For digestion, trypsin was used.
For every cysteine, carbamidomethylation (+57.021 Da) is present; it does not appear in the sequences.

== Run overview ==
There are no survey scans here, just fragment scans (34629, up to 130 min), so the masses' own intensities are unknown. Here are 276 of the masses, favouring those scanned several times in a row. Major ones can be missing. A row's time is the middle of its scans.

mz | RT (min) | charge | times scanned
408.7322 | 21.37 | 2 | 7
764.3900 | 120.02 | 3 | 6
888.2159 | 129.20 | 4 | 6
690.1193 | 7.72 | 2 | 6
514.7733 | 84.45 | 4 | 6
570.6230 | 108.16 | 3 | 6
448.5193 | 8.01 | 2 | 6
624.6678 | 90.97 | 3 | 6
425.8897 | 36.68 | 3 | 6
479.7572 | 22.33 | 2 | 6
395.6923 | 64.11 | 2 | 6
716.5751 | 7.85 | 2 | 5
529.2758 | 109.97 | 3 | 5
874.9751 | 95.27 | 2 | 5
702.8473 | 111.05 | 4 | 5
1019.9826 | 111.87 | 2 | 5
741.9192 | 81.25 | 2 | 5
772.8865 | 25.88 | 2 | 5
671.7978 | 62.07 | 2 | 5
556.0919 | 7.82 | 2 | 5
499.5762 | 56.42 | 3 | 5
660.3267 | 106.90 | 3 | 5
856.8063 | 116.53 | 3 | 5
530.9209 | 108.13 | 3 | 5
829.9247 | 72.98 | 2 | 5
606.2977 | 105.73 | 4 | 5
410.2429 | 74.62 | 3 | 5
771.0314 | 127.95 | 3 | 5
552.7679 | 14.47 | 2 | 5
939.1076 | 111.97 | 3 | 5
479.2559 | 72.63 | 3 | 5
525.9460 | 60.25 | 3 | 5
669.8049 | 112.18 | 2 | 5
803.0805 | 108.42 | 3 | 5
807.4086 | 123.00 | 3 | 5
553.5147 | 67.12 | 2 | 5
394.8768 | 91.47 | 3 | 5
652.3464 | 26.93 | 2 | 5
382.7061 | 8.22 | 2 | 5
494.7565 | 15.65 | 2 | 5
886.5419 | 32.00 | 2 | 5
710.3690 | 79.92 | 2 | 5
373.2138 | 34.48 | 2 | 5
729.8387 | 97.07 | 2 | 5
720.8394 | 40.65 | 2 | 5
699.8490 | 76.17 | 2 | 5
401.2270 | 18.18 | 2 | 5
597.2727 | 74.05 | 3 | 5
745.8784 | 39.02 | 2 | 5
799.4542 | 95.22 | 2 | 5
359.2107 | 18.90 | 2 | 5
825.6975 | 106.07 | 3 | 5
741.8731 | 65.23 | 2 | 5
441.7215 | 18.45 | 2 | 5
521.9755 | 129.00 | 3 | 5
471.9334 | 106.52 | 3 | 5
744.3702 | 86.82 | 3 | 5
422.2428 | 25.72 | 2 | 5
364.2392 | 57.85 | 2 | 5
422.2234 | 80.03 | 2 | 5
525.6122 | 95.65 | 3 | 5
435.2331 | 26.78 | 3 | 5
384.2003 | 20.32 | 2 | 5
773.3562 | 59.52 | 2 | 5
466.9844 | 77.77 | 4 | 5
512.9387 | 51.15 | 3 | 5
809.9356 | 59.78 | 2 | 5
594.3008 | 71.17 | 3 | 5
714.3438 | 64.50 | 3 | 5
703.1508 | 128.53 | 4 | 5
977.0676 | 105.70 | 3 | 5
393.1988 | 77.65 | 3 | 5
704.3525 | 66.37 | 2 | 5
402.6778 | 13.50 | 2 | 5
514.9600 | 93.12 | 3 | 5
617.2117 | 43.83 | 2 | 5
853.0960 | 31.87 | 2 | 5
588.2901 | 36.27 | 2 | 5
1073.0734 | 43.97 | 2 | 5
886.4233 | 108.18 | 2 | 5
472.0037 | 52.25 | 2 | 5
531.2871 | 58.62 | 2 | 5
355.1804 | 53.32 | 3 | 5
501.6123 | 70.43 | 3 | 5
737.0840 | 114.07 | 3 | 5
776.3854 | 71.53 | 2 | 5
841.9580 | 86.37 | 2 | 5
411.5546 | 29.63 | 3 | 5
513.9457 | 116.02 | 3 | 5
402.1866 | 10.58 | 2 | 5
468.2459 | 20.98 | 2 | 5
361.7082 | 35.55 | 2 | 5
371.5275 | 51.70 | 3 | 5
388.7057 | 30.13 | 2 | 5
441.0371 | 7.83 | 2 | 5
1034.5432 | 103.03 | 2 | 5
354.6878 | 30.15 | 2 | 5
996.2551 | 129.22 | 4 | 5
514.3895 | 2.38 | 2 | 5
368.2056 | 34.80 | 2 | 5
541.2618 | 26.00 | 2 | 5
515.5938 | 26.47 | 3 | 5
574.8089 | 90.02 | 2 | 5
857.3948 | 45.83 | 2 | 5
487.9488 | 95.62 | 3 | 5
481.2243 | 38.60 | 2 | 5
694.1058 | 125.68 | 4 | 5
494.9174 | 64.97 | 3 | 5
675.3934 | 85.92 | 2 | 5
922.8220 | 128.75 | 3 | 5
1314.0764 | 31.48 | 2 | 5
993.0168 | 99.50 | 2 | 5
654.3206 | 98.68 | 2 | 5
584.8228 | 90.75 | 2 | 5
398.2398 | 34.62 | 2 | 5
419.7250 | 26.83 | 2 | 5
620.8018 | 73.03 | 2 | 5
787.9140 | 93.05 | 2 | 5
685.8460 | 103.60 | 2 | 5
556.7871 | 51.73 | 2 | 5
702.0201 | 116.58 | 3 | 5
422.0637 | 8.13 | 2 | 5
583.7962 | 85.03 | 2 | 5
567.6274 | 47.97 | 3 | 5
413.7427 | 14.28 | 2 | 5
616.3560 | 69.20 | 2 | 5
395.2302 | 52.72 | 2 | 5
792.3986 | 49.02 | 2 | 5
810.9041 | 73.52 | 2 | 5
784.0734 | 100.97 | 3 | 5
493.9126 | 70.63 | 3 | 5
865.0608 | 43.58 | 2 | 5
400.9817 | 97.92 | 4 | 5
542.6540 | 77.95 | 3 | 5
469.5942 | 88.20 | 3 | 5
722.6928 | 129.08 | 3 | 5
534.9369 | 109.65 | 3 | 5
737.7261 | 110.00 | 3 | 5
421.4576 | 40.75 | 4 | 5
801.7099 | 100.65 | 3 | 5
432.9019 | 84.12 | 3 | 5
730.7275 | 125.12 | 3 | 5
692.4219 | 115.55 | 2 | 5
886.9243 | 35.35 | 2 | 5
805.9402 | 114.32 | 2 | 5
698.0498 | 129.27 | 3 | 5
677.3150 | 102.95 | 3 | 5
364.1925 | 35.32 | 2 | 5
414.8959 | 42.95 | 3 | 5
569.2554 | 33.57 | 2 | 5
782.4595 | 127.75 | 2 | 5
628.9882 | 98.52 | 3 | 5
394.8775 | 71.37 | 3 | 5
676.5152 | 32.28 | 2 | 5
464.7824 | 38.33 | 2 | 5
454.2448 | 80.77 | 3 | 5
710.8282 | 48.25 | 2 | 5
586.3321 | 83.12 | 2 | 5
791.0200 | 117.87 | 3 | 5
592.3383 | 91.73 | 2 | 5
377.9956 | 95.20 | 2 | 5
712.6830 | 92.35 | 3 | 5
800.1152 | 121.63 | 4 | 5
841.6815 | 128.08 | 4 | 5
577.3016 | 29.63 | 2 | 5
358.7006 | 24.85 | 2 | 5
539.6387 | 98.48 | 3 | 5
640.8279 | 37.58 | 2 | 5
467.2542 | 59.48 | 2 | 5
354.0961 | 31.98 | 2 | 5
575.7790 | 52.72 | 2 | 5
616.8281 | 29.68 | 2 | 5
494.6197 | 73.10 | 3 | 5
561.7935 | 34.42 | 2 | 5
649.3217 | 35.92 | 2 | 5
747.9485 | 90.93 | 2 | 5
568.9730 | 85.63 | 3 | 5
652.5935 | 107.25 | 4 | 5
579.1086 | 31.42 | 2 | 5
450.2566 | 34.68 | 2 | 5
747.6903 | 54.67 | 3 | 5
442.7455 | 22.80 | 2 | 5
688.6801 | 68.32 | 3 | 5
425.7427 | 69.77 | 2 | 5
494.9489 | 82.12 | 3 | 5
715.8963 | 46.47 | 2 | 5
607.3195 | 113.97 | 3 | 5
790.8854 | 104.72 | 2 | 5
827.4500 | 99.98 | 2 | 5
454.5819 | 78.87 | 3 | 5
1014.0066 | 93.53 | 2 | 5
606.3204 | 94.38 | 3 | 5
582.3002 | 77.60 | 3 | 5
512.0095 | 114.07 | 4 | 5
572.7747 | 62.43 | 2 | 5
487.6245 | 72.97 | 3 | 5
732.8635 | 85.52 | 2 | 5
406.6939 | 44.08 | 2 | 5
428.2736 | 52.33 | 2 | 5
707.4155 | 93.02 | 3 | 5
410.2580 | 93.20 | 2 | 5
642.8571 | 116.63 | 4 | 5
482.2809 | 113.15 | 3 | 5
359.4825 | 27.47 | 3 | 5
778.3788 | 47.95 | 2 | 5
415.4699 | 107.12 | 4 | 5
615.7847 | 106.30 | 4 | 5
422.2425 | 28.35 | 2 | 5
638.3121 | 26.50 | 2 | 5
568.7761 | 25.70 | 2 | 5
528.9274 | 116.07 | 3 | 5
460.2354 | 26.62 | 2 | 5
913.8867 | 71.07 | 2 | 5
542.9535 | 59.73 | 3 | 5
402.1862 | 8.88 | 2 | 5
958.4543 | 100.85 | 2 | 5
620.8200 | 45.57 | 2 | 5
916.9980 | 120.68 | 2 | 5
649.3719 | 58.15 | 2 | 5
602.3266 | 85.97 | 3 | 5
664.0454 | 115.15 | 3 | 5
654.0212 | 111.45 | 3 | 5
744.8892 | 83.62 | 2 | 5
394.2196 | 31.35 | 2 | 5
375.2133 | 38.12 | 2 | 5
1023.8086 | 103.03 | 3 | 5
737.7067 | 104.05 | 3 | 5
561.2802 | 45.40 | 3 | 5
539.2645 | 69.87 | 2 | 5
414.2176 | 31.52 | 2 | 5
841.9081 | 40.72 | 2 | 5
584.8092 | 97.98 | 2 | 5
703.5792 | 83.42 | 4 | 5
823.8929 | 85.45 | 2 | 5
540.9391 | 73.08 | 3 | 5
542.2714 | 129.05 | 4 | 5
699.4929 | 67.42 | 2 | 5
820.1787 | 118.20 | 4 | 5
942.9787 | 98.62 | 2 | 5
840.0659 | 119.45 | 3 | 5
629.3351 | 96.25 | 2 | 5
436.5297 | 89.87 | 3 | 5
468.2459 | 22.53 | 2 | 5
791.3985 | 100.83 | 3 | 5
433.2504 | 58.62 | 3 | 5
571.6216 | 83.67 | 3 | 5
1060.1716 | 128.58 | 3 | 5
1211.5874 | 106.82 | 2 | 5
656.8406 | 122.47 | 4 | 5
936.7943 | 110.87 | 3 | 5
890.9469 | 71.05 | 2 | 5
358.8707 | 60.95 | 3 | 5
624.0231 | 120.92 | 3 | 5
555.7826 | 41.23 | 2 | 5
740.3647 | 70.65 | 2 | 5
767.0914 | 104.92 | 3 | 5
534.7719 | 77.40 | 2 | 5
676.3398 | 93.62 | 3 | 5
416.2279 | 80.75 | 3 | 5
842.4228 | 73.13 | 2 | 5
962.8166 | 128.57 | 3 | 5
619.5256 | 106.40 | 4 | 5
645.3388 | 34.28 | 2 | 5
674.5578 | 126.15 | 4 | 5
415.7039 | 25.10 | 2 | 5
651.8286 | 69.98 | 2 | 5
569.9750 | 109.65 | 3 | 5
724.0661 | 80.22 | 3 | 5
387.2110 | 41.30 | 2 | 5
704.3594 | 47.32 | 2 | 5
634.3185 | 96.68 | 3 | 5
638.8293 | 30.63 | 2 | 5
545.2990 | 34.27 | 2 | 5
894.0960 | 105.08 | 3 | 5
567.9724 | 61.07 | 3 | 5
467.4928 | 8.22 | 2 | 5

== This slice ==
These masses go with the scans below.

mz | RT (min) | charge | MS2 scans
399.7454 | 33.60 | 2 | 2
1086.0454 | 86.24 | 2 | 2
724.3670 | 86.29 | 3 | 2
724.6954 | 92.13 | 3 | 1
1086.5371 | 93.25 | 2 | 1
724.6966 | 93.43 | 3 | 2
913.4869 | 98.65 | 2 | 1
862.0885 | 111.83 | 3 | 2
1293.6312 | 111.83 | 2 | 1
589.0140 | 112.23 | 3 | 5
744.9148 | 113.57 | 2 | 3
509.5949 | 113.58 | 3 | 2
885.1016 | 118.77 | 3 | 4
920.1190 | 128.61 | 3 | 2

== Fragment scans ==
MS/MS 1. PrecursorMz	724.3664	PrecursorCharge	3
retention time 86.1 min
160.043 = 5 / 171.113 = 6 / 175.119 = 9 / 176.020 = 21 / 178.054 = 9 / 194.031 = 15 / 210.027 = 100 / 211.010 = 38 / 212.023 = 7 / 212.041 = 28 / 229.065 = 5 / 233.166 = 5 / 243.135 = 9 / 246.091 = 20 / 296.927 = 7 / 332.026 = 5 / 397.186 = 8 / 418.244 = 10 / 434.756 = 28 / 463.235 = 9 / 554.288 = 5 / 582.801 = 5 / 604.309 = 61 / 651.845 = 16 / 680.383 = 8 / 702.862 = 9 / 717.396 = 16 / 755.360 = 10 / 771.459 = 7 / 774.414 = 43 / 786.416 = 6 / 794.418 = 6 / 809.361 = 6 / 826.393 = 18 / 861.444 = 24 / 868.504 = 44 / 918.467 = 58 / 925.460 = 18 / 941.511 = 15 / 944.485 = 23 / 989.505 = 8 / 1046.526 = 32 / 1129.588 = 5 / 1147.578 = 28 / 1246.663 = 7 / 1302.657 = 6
Possible sequences:
1) MNPNGQIAVVTGAGSGLGEATAR | 99%
Interpreted peaks: y(1) 175.119; y(4) 418.244; y(6) 604.309; y(7) 717.396; y(8) 774.414; y(9) 861.444; y(10) 918.467; y(11) 989.505; y(12) 1046.526; y(13) 1147.578; b(2) 246.091; b(7) 755.360; b(8) 826.393; b(9) 925.460; b(2)-NH3 229.065; b(8)-NH3 809.361; internal AV 171.113; internal PNGQ 397.186

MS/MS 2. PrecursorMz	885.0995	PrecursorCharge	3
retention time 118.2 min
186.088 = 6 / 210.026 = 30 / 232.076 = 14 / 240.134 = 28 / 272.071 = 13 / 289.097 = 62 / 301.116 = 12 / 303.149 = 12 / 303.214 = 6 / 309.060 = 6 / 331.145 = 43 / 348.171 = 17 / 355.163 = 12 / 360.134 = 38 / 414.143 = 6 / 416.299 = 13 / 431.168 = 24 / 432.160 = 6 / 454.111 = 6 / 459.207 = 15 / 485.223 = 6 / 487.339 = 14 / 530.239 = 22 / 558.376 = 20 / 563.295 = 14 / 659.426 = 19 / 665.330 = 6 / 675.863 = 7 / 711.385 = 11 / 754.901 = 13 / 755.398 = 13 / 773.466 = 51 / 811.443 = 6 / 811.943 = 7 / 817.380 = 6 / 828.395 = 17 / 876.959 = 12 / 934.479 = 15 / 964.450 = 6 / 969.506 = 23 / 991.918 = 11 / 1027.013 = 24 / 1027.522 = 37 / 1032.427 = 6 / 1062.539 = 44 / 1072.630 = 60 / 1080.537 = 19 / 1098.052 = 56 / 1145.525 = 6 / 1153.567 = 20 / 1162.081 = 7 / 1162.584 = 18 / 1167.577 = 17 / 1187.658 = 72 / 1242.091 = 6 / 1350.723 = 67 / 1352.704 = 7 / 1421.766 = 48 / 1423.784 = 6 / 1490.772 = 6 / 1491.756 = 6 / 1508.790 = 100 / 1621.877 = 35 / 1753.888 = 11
Possible sequences:
1) VACQAADANMLSAYDWLNTAALKR | 99%
Interpreted peaks: y(2) 303.214; y(3) 416.299; y(4) 487.339; y(5) 558.376; y(6) 659.426; y(7) 773.466; y(9) 1072.630; y(10) 1187.658; y(11) 1350.723; y(11)^2+ 675.863; y(12) 1421.766; y(12)^2+ 711.385; y(13) 1508.790; y(13)^2+ 754.901; y(14) 1621.877; y(14)^2+ 811.443; y(15)^2+ 876.959; y(17)^2+ 969.506; y(18)^2+ 1027.013; y(19)^2+ 1062.539; y(20)^2+ 1098.052; y(21)^2+ 1162.081; y(22)^2+ 1242.091; b(3) 331.145; b(4) 459.207; b(5) 530.239; b(10) 1032.427; b(11) 1145.525; y(13)-H2O 1490.772; y(13)-NH3 1491.756; y(21)-NH3^2+ 1153.567; a(3) 303.149; internal AN 186.088; internal AC 232.076; internal CQ 289.097; internal DAN 301.116; internal ACQ 360.134; y(13)^2+ isotope 755.398; y(14)^2+ isotope 811.943; y(18)^2+ isotope 1027.522; y(21)^2+ isotope 1162.584

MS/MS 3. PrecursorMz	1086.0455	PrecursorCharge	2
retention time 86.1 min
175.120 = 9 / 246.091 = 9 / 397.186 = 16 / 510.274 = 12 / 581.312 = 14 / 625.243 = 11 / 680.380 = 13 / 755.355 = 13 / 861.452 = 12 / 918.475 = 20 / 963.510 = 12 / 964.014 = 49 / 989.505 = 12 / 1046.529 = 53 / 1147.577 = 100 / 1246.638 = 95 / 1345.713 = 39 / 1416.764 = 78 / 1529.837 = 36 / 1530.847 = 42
The same neutral mass as scan 1, at another charge and at about the same time. Shared peaks include that scan's b(2), b(7), y(1), y(9), y(10), y(11), y(12) and y(13).
Possible sequences:
1) MNPNGQIAVVTGAGSGLGEATAR | 99%
Interpreted peaks: y(1) 175.120; y(9) 861.452; y(10) 918.475; y(11) 989.505; y(12) 1046.529; y(13) 1147.577; y(14) 1246.638; y(15) 1345.713; y(16) 1416.764; y(17) 1529.837; y(21)^2+ 963.510; b(2) 246.091; b(7) 755.355; b(6)-NH3 625.243; internal PNGQ 397.186; internal PNGQIA 581.312; y(17) isotope 1530.847

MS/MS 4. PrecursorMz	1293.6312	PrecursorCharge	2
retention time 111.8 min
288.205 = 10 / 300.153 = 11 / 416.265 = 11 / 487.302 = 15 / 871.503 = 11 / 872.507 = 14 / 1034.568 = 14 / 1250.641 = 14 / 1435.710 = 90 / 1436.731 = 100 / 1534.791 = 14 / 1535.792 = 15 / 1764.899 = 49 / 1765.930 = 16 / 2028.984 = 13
Possible sequences:
1) GELAGETYTQVGQTDYAAEIAQIR as its M+2 isotope | 65%
2) GELAGETYTQ[Deamidated]VGQTDYAAEIAQIR as its M+1 isotope | 20%
Interpreted peaks, assuming the first: y(2) 288.205; y(3) 416.265; y(4) 487.302; y(8) 871.503; y(9) 1034.568; y(11) 1250.641; y(13) 1435.710; y(14) 1534.791; b(3) 300.153; y(8) isotope 872.507; y(14) isotope 1535.792

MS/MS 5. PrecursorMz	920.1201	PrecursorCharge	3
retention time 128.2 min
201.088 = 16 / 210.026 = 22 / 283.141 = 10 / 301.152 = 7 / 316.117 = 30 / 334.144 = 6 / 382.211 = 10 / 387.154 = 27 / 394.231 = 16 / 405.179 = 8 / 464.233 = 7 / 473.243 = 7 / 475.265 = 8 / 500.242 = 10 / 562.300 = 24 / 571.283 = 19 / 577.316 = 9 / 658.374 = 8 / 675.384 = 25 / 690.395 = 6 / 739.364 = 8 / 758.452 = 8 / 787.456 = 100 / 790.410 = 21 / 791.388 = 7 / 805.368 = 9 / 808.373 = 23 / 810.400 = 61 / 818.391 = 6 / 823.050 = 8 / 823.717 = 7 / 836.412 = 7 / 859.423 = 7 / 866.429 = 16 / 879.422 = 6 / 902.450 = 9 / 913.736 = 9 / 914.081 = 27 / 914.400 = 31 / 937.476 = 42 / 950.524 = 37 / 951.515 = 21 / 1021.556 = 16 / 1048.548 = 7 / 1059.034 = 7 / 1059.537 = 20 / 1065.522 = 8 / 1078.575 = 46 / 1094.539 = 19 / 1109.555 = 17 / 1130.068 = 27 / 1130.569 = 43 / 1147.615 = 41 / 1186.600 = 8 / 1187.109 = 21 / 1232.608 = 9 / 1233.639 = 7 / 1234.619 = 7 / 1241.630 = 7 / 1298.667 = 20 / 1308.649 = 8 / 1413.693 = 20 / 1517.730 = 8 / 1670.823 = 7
Possible sequences:
1) ADEALAAFDALEKDGYGAYPLLASMR | 98%
Interpreted peaks: y(4) 464.233; y(5) 577.316; y(6) 690.395; y(7) 787.456; y(7)^2+ 394.231; y(8) 950.524; y(9) 1021.556; y(10) 1078.575; y(11) 1241.630; y(12) 1298.667; y(13) 1413.693; y(15) 1670.823; y(19)^2+ 1059.034; y(20)^2+ 1094.539; y(21)^2+ 1130.068; y(22)^2+ 1186.600; b(3) 316.117; b(4) 387.154; b(5) 500.242; b(6) 571.283; b(15) 1517.730; internal KDG 301.152; internal AFD 334.144; internal AAFD 405.179; y(21)^2+ isotope 1130.569; y(22)^2+ isotope 1187.109

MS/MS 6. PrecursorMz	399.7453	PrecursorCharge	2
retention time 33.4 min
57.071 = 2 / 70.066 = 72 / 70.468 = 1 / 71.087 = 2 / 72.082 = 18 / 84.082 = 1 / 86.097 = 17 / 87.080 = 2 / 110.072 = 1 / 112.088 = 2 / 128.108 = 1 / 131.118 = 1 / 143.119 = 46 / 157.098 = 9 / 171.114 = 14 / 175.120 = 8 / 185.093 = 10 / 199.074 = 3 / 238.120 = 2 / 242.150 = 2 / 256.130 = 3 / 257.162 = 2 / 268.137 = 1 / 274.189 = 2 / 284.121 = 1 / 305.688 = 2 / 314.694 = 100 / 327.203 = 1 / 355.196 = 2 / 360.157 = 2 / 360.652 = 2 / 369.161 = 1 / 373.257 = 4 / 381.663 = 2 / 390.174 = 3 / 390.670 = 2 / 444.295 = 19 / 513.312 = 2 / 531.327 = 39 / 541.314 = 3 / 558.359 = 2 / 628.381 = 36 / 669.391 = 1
Possible sequences:
1) AVPSAVVR | 99%
Interpreted peaks: y(1) 175.120; y(2) 274.189; y(3) 373.257; y(4) 444.295; y(5) 531.327; y(6) 628.381; y(6)^2+ 314.694; b(2) 171.114; b(4) 355.196; y(2)-NH3 257.162; y(5)-H2O 513.312; y(6)-H2O^2+ 305.688; a(2) 143.119; a(4) 327.203; internal PS-CO 157.098; internal PS 185.093; internal PSA-H2O 238.120; internal PSA 256.130; Imm-P 70.066; Imm-V 72.082; Imm-R-NH3 112.088

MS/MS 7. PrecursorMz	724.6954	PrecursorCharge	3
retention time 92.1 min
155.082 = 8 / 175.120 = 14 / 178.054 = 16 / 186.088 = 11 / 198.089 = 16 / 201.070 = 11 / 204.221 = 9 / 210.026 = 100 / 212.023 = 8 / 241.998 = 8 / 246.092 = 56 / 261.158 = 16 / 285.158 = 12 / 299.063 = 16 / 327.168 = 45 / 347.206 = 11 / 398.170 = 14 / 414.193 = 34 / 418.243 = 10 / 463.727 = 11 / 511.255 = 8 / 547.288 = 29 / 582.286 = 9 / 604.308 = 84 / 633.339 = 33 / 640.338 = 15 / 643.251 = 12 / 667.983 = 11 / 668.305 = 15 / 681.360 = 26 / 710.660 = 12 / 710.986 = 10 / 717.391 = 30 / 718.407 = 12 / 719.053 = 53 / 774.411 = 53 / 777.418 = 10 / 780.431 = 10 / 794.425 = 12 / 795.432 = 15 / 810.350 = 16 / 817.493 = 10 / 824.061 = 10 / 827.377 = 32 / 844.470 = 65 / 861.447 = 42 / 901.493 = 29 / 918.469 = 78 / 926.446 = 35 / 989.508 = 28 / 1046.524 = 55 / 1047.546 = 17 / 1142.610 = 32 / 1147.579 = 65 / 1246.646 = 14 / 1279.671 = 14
Against scan 1, the neutral mass is about 0.99 Da heavier. Recurring here: that scan's y(6), y(7), y(8), y(9), y(10), y(11), y(12) and y(13). Moved by the same mass: scan 1's b(8) to 827.377, b(9) to 926.446.
Possible sequences:
1) MNPN[Deamidated]GQIAVVTGAGSGLGEATAR | 90%
Interpreted peaks: y(1) 175.120; y(3) 347.206; y(4) 418.243; y(5) 547.288; y(6) 604.308; y(7) 717.391; y(8) 774.411; y(9) 861.447; y(10) 918.469; y(11) 989.508; y(12) 1046.524; y(13) 1147.579; y(14) 1246.646; b(2) 246.092; b(6) 643.251; b(8) 827.377; b(9) 926.446; b(8)-NH3 810.350; internal GQ 186.088; internal PN[Deamidated]GQ 398.170; internal PN[Deamidated]GQI 511.255

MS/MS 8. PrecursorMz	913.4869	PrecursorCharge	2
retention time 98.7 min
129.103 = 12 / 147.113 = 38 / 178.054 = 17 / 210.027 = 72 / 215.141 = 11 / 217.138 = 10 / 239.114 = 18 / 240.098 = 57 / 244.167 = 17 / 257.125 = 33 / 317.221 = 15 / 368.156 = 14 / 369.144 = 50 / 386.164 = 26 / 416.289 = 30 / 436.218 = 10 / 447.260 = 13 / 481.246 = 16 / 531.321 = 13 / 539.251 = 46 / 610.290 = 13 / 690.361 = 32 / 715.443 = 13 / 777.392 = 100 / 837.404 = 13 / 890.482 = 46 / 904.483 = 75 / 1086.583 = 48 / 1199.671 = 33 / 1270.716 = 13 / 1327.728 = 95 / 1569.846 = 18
Possible sequences:
1) QQEIGALDQQLADVAVK | 99%
Interpreted peaks: y(1) 147.113; y(3) 317.221; y(4) 416.289; y(5) 531.321; y(7) 715.443; y(10) 1086.583; y(11) 1199.671; y(12) 1270.716; y(13) 1327.728; y(15) 1569.846; b(2) 257.125; b(3) 386.164; y(1)-H2O 129.103; b(2)-H2O 239.114; b(2)-NH3 240.098; b(3)-H2O 368.156; b(3)-NH3 369.144; b(4)-H2O 481.246; b(5)-NH3 539.251; b(6)-NH3 610.290; b(8)-H2O 837.404; prec-H2O^2+ 904.483

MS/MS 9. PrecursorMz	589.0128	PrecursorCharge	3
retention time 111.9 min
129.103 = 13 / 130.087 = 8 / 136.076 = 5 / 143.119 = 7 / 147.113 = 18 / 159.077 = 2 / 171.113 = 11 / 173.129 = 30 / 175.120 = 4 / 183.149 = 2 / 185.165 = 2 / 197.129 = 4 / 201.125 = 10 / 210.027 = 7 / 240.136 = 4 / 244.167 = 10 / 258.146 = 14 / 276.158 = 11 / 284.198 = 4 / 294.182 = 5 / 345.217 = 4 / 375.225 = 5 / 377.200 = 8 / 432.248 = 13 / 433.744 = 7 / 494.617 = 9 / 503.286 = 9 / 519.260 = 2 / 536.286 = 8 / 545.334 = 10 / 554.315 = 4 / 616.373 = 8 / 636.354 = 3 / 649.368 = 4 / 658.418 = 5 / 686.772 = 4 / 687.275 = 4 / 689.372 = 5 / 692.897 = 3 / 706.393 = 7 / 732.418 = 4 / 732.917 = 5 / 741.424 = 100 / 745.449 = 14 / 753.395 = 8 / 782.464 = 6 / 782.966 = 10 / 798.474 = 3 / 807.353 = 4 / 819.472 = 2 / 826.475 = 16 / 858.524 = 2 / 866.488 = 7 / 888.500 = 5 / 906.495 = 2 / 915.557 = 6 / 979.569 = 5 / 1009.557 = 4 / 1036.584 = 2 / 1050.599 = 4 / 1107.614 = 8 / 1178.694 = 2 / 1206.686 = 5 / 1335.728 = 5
Possible sequences:
1) LGIPLREQEILAGVEK | 99%
Interpreted peaks: y(1) 147.113; y(2) 276.158; y(3) 375.225; y(4) 432.248; y(5) 503.286; y(6) 616.373; y(11)^2+ 636.354; y(12)^2+ 692.897; y(13)^2+ 741.424; y(13)^3+ 494.617; y(15)^2+ 826.475; b(2) 171.113; b(3) 284.198; b(9) 1036.584; b(14)^2+ 745.449; y(1)-H2O 129.103; y(1)-NH3 130.087; y(2)-H2O 258.146; y(13)-H2O^2+ 732.418; y(13)-NH3^2+ 732.917; a(2) 143.119; internal PLREQE 753.395

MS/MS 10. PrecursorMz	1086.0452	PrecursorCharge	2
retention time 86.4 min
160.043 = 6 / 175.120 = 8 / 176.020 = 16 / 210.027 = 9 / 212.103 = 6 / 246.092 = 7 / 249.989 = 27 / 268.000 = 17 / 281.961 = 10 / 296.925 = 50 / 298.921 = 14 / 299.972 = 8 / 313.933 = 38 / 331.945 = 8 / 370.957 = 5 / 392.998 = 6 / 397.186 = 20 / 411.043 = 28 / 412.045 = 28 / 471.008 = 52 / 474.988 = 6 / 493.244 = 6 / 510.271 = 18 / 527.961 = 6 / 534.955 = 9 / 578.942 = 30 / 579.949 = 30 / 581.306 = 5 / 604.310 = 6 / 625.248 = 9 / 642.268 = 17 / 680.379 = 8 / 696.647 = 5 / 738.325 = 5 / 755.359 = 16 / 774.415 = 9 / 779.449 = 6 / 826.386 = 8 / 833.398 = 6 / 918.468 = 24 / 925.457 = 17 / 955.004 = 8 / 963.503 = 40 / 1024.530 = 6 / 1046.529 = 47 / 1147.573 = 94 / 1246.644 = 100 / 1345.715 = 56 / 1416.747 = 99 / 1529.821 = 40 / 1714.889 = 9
Same precursor as scan 3 and at about the same time. Recurring here: that scan's y(10), y(12), y(13), y(14), y(15), y(16), y(17) and y(21)^2+.
Possible sequences:
1) MNPNGQIAVVTGAGSGLGEATAR | 99%
Interpreted peaks: y(1) 175.120; y(6) 604.310; y(8) 774.415; y(10) 918.468; y(12) 1046.529; y(13) 1147.573; y(14) 1246.644; y(15) 1345.715; y(16) 1416.747; y(17) 1529.821; y(21)^2+ 963.503; b(2) 246.092; b(6) 642.268; b(7) 755.359; b(8) 826.386; b(9) 925.457; b(10) 1024.530; y(21)-NH3^2+ 955.004; b(6)-NH3 625.248; b(7)-NH3 738.325; internal NP 212.103; internal PNGQ 397.186; internal PNGQI 510.271; internal PNGQIA 581.306

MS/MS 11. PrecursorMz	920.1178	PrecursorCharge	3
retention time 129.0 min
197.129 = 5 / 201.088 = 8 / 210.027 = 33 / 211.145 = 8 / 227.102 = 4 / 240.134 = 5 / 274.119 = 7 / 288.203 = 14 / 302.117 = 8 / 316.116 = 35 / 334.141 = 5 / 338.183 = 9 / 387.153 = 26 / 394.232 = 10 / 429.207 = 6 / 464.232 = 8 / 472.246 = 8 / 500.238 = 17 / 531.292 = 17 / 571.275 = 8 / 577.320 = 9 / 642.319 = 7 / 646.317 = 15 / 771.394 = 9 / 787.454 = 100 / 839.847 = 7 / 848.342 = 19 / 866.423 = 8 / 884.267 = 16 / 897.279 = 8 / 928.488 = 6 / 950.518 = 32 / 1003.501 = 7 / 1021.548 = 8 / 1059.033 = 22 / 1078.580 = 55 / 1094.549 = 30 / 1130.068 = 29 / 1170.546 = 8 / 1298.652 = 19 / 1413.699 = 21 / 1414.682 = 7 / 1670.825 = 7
Same precursor as scan 5. The peaks in common include that scan's y(9), y(10), y(12), y(13), y(15), y(19)^2+, y(20)^2+ and y(21)^2+.
Possible sequences:
1) ADEALAAFDALEKDGYGAYPLLASMR | 99%
Interpreted peaks: y(4) 464.232; y(5) 577.320; y(7) 787.454; y(7)^2+ 394.232; y(8) 950.518; y(9) 1021.548; y(10) 1078.580; y(12) 1298.652; y(13) 1413.699; y(14)^2+ 771.394; y(15) 1670.825; y(19)^2+ 1059.033; y(20)^2+ 1094.549; y(21)^2+ 1130.068; b(3) 316.116; b(4) 387.153; b(5) 500.238; b(6) 571.275; b(7) 642.319; a(5) 472.246; internal EA 201.088; internal PL 211.145; internal AFD 334.141

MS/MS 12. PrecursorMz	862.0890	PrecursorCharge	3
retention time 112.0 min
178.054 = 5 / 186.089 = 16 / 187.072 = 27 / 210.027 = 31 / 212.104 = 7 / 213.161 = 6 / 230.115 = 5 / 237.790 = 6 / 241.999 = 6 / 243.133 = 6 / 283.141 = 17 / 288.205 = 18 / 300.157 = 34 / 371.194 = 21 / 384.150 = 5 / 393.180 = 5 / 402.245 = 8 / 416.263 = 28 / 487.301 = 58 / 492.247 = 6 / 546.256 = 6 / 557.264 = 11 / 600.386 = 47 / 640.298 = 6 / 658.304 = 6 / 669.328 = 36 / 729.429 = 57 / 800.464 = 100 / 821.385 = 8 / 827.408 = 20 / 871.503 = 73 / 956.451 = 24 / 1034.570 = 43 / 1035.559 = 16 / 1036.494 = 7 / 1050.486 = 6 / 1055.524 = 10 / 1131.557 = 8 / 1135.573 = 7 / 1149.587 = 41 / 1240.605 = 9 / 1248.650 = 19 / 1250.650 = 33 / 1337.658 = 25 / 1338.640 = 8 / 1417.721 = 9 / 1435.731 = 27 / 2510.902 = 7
Possible sequences:
1) GELAGETYTQVGQTDYAAEIAQIR | 99%
Interpreted peaks: y(2) 288.205; y(3) 416.263; y(4) 487.301; y(5) 600.386; y(6) 729.429; y(7) 800.464; y(8) 871.503; y(9) 1034.570; y(10) 1149.587; y(11) 1250.650; y(13) 1435.731; b(2) 187.072; b(3) 300.157; b(4) 371.194; b(6) 557.264; b(7) 658.304; b(10) 1050.486; y(13)-H2O 1417.721; b(7)-H2O 640.298; internal GQ 186.089; internal TQ-H2O 212.104; internal TQ 230.115; internal EL 243.133; internal YTQ 393.180; internal YTQV 492.247
Probably co-isolated: ATAYETGKVDVLPGGAVEYFDVQR, charge 3, m/z 862.43; its peaks: y(3) 402.245; y(6) 827.408; y(7) 956.451; b(10) 1036.494; y(8) 1055.524; b(11) 1135.573; y(11) 1240.605; b(12) 1248.650; y(12) 1337.658

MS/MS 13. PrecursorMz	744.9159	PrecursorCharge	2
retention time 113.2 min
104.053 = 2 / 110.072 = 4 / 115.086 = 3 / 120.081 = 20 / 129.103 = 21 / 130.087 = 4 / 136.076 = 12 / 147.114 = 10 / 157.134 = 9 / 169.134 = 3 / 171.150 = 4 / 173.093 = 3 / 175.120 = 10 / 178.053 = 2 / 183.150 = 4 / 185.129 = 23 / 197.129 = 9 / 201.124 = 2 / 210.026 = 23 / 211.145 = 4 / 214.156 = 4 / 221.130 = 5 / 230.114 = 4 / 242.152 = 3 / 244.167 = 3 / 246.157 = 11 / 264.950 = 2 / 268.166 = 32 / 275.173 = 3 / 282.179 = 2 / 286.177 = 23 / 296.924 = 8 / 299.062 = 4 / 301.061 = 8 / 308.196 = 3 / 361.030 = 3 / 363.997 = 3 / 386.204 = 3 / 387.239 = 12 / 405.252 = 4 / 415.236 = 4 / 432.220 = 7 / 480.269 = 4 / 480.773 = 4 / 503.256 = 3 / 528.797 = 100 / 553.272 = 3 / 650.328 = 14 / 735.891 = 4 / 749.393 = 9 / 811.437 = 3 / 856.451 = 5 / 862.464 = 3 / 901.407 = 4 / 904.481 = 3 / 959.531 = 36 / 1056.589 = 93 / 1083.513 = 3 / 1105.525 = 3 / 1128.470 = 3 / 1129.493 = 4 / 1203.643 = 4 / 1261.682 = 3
Possible sequences:
1) LATFPPLVFAGEAR | 99%
Interpreted peaks: y(1) 175.120; y(2) 246.157; y(4) 432.220; y(5) 503.256; y(6) 650.328; y(7) 749.393; y(8) 862.464; y(9) 959.531; y(9)^2+ 480.269; y(10) 1056.589; y(10)^2+ 528.797; y(11) 1203.643; b(2) 185.129; b(3) 286.177; b(3)-H2O 268.166; b(4)-H2O 415.236; a(2) 157.134; internal AT 173.093; internal PL-CO 183.150; internal PL 211.145; internal PPL 308.196; Imm-F 120.081; y(9)^2+ isotope 480.773

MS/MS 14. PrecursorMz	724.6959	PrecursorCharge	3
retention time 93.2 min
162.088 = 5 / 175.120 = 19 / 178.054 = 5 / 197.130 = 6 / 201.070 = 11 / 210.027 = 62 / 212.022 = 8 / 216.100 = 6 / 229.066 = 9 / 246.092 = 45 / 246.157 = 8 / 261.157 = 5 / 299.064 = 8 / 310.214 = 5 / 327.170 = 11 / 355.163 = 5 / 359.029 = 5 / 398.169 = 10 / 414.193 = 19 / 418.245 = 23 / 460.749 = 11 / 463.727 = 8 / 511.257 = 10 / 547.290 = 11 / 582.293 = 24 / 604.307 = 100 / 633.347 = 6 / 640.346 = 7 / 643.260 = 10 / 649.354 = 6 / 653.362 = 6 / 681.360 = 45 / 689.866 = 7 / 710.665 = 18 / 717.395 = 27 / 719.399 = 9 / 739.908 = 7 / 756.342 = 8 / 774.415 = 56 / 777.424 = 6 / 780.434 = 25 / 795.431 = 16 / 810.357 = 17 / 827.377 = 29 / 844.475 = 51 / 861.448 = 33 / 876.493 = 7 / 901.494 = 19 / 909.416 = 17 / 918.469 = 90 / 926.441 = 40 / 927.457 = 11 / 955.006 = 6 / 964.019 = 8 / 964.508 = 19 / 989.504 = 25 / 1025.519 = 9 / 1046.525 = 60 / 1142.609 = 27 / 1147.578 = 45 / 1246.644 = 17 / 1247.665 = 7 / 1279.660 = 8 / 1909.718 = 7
The same precursor as scan 7. Recurring here: that scan's y(7), y(8), y(9), y(10), y(11), y(12), y(13) and y(14).
Possible sequences:
1) MNPN[Deamidated]GQIAVVTGAGSGLGEATAR | 95%
Interpreted peaks: y(1) 175.120; y(2) 246.157; y(4) 418.245; y(5) 547.290; y(6) 604.307; y(7) 717.395; y(8) 774.415; y(9) 861.448; y(10) 918.469; y(11) 989.504; y(12) 1046.525; y(13) 1147.578; y(14) 1246.644; b(2) 246.092; b(6) 643.260; b(7) 756.342; b(8) 827.377; b(9) 926.441; b(10) 1025.519; y(21)-H2O^2+ 955.006; b(2)-NH3 229.066; b(8)-NH3 810.357; b(9)-NH3 909.416; internal AGS 216.100; internal PN[Deamidated]GQ 398.169; internal PN[Deamidated]GQI 511.257; internal PN[Deamidated]GQIA 582.293

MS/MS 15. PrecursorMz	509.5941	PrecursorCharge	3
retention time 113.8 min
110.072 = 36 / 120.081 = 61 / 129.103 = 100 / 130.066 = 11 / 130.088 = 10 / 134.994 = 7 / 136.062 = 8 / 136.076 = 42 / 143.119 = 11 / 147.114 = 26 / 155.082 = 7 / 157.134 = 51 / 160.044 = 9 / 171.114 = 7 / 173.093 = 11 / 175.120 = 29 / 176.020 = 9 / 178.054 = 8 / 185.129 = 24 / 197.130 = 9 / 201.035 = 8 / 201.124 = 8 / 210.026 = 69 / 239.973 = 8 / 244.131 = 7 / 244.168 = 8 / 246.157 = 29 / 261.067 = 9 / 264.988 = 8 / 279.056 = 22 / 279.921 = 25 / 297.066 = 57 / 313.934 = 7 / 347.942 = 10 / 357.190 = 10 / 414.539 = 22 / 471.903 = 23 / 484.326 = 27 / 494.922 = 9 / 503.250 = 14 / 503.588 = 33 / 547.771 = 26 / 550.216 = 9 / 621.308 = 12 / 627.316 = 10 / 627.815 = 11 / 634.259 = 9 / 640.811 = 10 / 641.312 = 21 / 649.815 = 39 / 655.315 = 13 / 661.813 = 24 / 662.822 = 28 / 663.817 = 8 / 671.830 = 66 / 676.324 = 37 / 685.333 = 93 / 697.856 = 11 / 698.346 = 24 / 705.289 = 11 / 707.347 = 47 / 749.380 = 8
Possible sequences: unassigned

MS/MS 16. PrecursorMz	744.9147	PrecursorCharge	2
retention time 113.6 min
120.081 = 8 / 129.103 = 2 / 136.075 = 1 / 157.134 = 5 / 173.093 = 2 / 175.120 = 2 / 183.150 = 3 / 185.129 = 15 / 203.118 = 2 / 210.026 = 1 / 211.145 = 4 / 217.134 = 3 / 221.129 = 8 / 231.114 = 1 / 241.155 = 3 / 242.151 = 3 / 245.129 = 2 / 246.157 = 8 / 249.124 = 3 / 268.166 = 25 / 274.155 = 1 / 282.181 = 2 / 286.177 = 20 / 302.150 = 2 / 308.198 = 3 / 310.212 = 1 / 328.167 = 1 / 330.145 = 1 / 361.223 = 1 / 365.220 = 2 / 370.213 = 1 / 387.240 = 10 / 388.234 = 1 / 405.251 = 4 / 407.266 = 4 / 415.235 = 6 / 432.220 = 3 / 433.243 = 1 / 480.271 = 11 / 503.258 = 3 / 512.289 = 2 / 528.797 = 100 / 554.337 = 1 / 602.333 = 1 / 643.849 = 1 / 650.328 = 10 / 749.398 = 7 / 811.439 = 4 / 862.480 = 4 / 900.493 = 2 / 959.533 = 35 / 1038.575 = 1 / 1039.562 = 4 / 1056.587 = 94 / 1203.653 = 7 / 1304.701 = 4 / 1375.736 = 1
The same precursor as scan 13 and at about the same time. The peaks in common include that scan's y(6), y(7), y(8), y(9), y(9)^2+, y(10), y(10)^2+ and y(11).
Possible sequences:
1) LATFPPLVFAGEAR | 99%
Interpreted peaks: y(1) 175.120; y(2) 246.157; y(4) 432.220; y(5) 503.258; y(6) 650.328; y(7) 749.398; y(8) 862.480; y(9) 959.533; y(9)^2+ 480.271; y(10) 1056.587; y(10)^2+ 528.797; y(11) 1203.653; y(11)^2+ 602.333; y(12) 1304.701; y(13) 1375.736; b(2) 185.129; b(3) 286.177; b(4) 433.243; y(10)-H2O 1038.575; y(10)-NH3 1039.562; y(12)-H2O^2+ 643.849; b(3)-H2O 268.166; b(4)-H2O 415.235; b(5)-H2O 512.289; a(2) 157.134; a(4) 405.251; internal AT 173.093; internal PL-CO 183.150; internal PL 211.145; internal FP-CO 217.134; internal TF-CO 221.129; internal TF-H2O 231.114; internal FP 245.129; internal TF 249.124; internal PPL 308.198; internal PLV 310.212; internal PPLV 407.266; internal PPLVF 554.337; Imm-F 120.081

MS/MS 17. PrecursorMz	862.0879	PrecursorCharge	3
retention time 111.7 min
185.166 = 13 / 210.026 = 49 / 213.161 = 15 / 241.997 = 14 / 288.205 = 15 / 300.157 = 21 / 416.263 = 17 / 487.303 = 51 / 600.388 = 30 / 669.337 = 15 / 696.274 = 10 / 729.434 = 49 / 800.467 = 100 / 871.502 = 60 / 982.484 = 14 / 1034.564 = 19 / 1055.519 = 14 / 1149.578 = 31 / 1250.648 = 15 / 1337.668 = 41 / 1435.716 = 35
Same precursor as scan 12 and at about the same time. The peaks in common include that scan's y(5), y(6), y(7), y(8), y(9), y(10), y(11) and y(13).
Possible sequences:
1) GELAGETYTQVGQTDYAAEIAQIR | 99%
Interpreted peaks: y(2) 288.205; y(3) 416.263; y(4) 487.303; y(5) 600.388; y(6) 729.434; y(7) 800.467; y(8) 871.502; y(9) 1034.564; y(10) 1149.578; y(11) 1250.648; y(13) 1435.716; b(3) 300.157

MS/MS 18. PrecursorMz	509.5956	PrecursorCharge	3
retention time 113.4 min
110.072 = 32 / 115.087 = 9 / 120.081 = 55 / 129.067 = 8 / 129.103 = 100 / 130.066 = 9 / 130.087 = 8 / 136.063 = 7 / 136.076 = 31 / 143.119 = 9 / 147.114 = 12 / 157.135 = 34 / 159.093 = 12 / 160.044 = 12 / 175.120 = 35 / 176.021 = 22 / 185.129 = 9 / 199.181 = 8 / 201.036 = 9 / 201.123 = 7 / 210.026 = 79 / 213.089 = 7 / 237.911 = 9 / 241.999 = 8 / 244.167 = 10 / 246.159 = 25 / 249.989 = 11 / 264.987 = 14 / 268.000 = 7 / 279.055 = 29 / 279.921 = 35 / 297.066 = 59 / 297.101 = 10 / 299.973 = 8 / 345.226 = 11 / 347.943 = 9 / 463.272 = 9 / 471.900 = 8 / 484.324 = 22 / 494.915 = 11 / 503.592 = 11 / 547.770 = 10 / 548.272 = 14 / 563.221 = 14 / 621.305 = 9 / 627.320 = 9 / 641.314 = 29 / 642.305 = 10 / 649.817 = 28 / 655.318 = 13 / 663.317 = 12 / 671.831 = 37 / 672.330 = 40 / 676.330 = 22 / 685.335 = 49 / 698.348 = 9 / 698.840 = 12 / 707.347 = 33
Possible sequences:
1) LATFPPLVFAGEAR and a calcium ion in place of two protons (+37.947 Da), position not fixed by the fragments | 25%
Interpreted peaks: y(1) 175.120; y(2) 246.159; y(10)^2+ 547.770; y(11)^2+ 621.305; y(12)^2+ 671.831; y(13)^2+ 707.347; y(13)^3+ 471.900; b(2) 185.129; y(12)-NH3^2+ 663.317; y(13)-H2O^2+ 698.348; y(13)-NH3^2+ 698.840; a(2) 157.135; prec-H2O^3+ 503.592; Imm-F 120.081; y(12)^2+ isotope 672.330

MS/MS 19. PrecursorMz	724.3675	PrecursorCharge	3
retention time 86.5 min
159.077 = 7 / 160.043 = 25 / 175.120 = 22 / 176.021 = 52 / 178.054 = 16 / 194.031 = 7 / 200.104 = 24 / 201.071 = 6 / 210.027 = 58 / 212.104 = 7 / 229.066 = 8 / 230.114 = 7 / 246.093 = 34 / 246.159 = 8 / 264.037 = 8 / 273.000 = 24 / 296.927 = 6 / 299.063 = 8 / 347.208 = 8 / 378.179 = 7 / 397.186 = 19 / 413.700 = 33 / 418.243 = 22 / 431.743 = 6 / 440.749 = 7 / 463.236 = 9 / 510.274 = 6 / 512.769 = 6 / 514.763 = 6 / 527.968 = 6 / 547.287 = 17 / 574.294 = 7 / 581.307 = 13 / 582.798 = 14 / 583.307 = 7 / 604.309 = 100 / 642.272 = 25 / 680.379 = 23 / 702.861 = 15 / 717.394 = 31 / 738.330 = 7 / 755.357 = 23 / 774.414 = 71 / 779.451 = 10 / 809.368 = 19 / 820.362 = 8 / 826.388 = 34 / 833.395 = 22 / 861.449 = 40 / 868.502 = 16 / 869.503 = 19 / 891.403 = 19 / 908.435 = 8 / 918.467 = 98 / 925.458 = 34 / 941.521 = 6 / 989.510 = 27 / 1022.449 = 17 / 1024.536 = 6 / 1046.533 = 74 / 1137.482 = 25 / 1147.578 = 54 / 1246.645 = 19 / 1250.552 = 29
Same precursor as scan 1 and at about the same time. The peaks in common include scan 1's y(6), y(7), y(8), y(9), y(10), y(11), y(12) and y(13).
Possible sequences:
1) MNPNGQIAVVTGAGSGLGEATAR | 99%
Interpreted peaks: y(1) 175.120; y(2) 246.159; y(3) 347.208; y(4) 418.243; y(5) 547.287; y(6) 604.309; y(7) 717.394; y(8) 774.414; y(9) 861.449; y(10) 918.467; y(11) 989.510; y(12) 1046.533; y(13) 1147.578; y(13)^2+ 574.294; y(14) 1246.645; b(2) 246.093; b(6) 642.272; b(7) 755.357; b(8) 826.388; b(9) 925.458; b(10) 1024.536; y(12)-H2O^2+ 514.763; b(2)-NH3 229.066; b(7)-NH3 738.330; b(8)-NH3 809.368; b(9)-NH3 908.435; internal TG 159.077; internal NP 212.104; internal TGA 230.114; internal PNGQ 397.186; internal PNGQI 510.274; internal PNGQIA 581.307

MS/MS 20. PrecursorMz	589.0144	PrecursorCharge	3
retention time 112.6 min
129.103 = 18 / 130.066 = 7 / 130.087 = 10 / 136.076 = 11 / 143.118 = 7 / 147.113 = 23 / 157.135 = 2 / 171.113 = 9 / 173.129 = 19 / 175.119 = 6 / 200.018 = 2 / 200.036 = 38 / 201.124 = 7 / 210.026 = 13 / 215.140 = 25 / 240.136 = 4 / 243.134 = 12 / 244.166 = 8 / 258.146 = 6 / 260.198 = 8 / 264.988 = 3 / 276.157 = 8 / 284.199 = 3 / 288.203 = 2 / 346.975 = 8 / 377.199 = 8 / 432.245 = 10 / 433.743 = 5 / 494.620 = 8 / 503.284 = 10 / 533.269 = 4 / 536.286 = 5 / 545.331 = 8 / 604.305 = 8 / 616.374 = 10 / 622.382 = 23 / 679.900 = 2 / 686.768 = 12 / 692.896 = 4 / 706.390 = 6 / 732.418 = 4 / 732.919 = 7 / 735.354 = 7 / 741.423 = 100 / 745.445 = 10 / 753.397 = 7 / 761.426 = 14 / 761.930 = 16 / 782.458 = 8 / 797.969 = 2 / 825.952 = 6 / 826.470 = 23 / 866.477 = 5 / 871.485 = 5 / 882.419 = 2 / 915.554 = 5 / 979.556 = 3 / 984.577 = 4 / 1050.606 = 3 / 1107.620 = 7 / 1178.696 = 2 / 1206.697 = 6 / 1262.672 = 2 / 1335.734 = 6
Same precursor as scan 9. Shared peaks include scan 9's y(2), y(4), y(5), y(6), y(12)^2+, y(13)^2+, y(13)^3+ and y(15)^2+.
Possible sequences:
1) LGIPLREQEILAGVEK | 99%
Interpreted peaks: y(1) 147.113; y(2) 276.157; y(4) 432.245; y(5) 503.284; y(6) 616.374; y(12)^2+ 692.896; y(13)^2+ 741.423; y(13)^3+ 494.620; y(14)^2+ 797.969; y(15)^2+ 826.470; b(2) 171.113; b(3) 284.199; b(14)^2+ 745.445; y(1)-H2O 129.103; y(1)-NH3 130.087; y(2)-H2O 258.146; y(2)-NH3^2+ 130.066; y(13)-H2O^2+ 732.418; y(13)-NH3^2+ 732.919; a(2) 143.118; internal PLREQE 753.397

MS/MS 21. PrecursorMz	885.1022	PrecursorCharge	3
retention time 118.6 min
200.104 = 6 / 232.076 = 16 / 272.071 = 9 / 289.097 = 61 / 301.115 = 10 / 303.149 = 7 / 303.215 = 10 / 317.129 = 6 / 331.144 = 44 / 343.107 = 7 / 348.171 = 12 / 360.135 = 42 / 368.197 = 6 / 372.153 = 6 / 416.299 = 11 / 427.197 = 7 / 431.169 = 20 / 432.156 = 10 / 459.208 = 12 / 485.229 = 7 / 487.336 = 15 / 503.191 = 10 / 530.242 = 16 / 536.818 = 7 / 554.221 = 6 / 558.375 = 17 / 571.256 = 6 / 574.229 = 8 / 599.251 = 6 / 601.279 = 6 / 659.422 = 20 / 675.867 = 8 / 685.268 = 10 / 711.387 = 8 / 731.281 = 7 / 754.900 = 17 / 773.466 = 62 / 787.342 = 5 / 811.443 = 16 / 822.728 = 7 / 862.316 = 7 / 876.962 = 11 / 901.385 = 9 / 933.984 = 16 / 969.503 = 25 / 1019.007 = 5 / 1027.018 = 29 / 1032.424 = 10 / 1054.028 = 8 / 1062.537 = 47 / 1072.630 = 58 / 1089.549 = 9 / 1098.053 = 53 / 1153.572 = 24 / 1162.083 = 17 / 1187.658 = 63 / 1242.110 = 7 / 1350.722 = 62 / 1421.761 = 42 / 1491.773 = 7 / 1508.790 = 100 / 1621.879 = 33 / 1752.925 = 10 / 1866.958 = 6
The same precursor as scan 2 and at about the same time. Shared peaks include scan 2's y(14)^2+, y(15)^2+, y(17)^2+, y(18)^2+, y(19)^2+, y(20)^2+, y(21)^2+ and y(22)^2+.
Possible sequences:
1) VACQAADANMLSAYDWLNTAALKR | 99%
Interpreted peaks: y(2) 303.215; y(3) 416.299; y(4) 487.336; y(5) 558.375; y(6) 659.422; y(7) 773.466; y(9) 1072.630; y(9)^2+ 536.818; y(10) 1187.658; y(11) 1350.722; y(11)^2+ 675.867; y(12) 1421.761; y(12)^2+ 711.387; y(13) 1508.790; y(13)^2+ 754.900; y(14) 1621.879; y(14)^2+ 811.443; y(15) 1752.925; y(15)^2+ 876.962; y(16) 1866.958; y(16)^2+ 933.984; y(17)^2+ 969.503; y(18)^2+ 1027.018; y(19)^2+ 1062.537; y(20)^2+ 1098.053; y(21)^2+ 1162.083; y(22)^2+ 1242.110; b(3) 331.144; b(4) 459.208; b(5) 530.242; b(6) 601.279; b(8) 787.342; b(9) 901.385; b(10) 1032.424; y(13)-NH3 1491.773; y(19)-NH3^2+ 1054.028; y(20)-NH3^2+ 1089.549; y(21)-NH3^2+ 1153.572; a(3) 303.149; internal QA 200.104; internal AC 232.076; internal CQ 289.097; internal DAN 301.115; internal ANM 317.129; internal ACQ 360.135; internal ADAN 372.153; internal ACQA 431.169; internal DANM 432.156

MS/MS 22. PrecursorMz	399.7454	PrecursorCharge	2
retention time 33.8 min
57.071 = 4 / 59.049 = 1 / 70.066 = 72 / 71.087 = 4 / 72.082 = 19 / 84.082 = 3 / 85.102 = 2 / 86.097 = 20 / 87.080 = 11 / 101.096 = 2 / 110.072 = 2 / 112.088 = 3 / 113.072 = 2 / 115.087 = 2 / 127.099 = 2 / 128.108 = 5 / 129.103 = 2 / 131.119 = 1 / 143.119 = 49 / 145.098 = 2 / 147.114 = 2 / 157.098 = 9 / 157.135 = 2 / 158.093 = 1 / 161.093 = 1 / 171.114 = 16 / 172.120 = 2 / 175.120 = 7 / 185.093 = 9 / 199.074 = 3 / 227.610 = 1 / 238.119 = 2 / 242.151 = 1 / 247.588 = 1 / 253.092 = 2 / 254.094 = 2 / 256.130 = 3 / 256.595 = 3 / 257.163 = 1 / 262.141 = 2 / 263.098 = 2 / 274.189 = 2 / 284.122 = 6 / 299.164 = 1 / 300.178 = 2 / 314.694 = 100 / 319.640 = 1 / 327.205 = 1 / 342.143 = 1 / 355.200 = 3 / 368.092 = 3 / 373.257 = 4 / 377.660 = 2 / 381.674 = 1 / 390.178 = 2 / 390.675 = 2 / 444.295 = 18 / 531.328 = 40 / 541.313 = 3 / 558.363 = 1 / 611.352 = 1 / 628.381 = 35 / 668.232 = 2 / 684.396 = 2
Same precursor as scan 6 and at about the same time. The peaks in common include that scan's b(4), y(1), y(2), y(3), y(4), y(5), y(6) and y(6)^2+.
Possible sequences:
1) AVPSAVVR | 99%
Interpreted peaks: y(1) 175.120; y(2) 274.189; y(3) 373.257; y(4) 444.295; y(5) 531.328; y(6) 628.381; y(6)^2+ 314.694; b(2) 171.114; b(4) 355.200; y(1)-NH3 158.093; y(2)-NH3 257.163; y(6)-NH3 611.352; a(2) 143.119; a(4) 327.205; internal PS-CO 157.098; internal PS 185.093; internal PSA-H2O 238.119; internal PSA 256.130; Imm-P 70.066; Imm-V 72.082; Imm-R-NH3 112.088

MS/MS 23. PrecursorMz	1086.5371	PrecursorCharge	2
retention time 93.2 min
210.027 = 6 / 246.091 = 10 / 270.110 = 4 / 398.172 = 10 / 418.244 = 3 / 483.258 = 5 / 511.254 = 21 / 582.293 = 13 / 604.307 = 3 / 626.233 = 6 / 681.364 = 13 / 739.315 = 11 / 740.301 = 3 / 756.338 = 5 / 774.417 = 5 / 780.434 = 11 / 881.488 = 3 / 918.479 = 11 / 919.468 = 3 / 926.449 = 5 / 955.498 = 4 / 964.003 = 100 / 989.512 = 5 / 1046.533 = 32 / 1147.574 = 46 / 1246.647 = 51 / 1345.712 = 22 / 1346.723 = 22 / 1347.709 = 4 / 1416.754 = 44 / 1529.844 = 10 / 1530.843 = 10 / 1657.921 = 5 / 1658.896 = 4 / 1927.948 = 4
Same neutral mass as scan 7, in a different charge state. Shared peaks include that scan's y(4), y(6), y(8), y(10), y(11), y(12), y(13) and y(14).
Possible sequences:
1) MNPN[Deamidated]GQIAVVTGAGSGLGEATAR | 95%
Interpreted peaks: y(4) 418.244; y(6) 604.307; y(8) 774.417; y(10) 918.479; y(11) 989.512; y(12) 1046.533; y(13) 1147.574; y(14) 1246.647; y(15) 1345.712; y(16) 1416.754; y(17) 1529.844; y(18) 1657.921; y(21)^2+ 964.003; b(2) 246.091; b(7) 756.338; b(9) 926.449; y(21)-NH3^2+ 955.498; b(6)-NH3 626.233; b(7)-NH3 739.315; internal PN[Deamidated]G 270.110; internal PN[Deamidated]GQ 398.172; internal PN[Deamidated]GQI 511.254; internal PN[Deamidated]GQIA 582.293; y(15) isotope 1346.723; y(17) isotope 1530.843

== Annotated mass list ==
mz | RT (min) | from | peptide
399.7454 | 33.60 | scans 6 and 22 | AVPSAVVR
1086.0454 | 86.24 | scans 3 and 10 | MNPNGQIAVVTGAGSGLGEATAR
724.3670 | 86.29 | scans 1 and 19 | MNPNGQIAVVTGAGSGLGEATAR
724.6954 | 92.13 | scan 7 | MNPN[Deamidated]GQIAVVTGAGSGLGEATAR
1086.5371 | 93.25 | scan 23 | MNPN[Deamidated]GQIAVVTGAGSGLGEATAR
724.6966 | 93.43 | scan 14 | MNPN[Deamidated]GQIAVVTGAGSGLGEATAR
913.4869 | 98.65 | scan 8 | QQEIGALDQQLADVAVK
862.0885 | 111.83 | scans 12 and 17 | GELAGETYTQVGQTDYAAEIAQIR
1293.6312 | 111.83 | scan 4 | GELAGETYTQVGQTDYAAEIAQIR as its M+2 isotope (uncertain)
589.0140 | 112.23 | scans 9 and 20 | LGIPLREQEILAGVEK
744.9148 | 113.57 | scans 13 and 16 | LATFPPLVFAGEAR
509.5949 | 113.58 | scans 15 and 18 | LATFPPLVFAGEAR, carrying a calcium ion in place of two protons (+37.947 Da) at an undetermined site (only a guess)
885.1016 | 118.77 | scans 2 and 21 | VACQAADANMLSAYDWLNTAALKR
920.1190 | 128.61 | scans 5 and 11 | ADEALAAFDALEKDGYGAYPLLASMR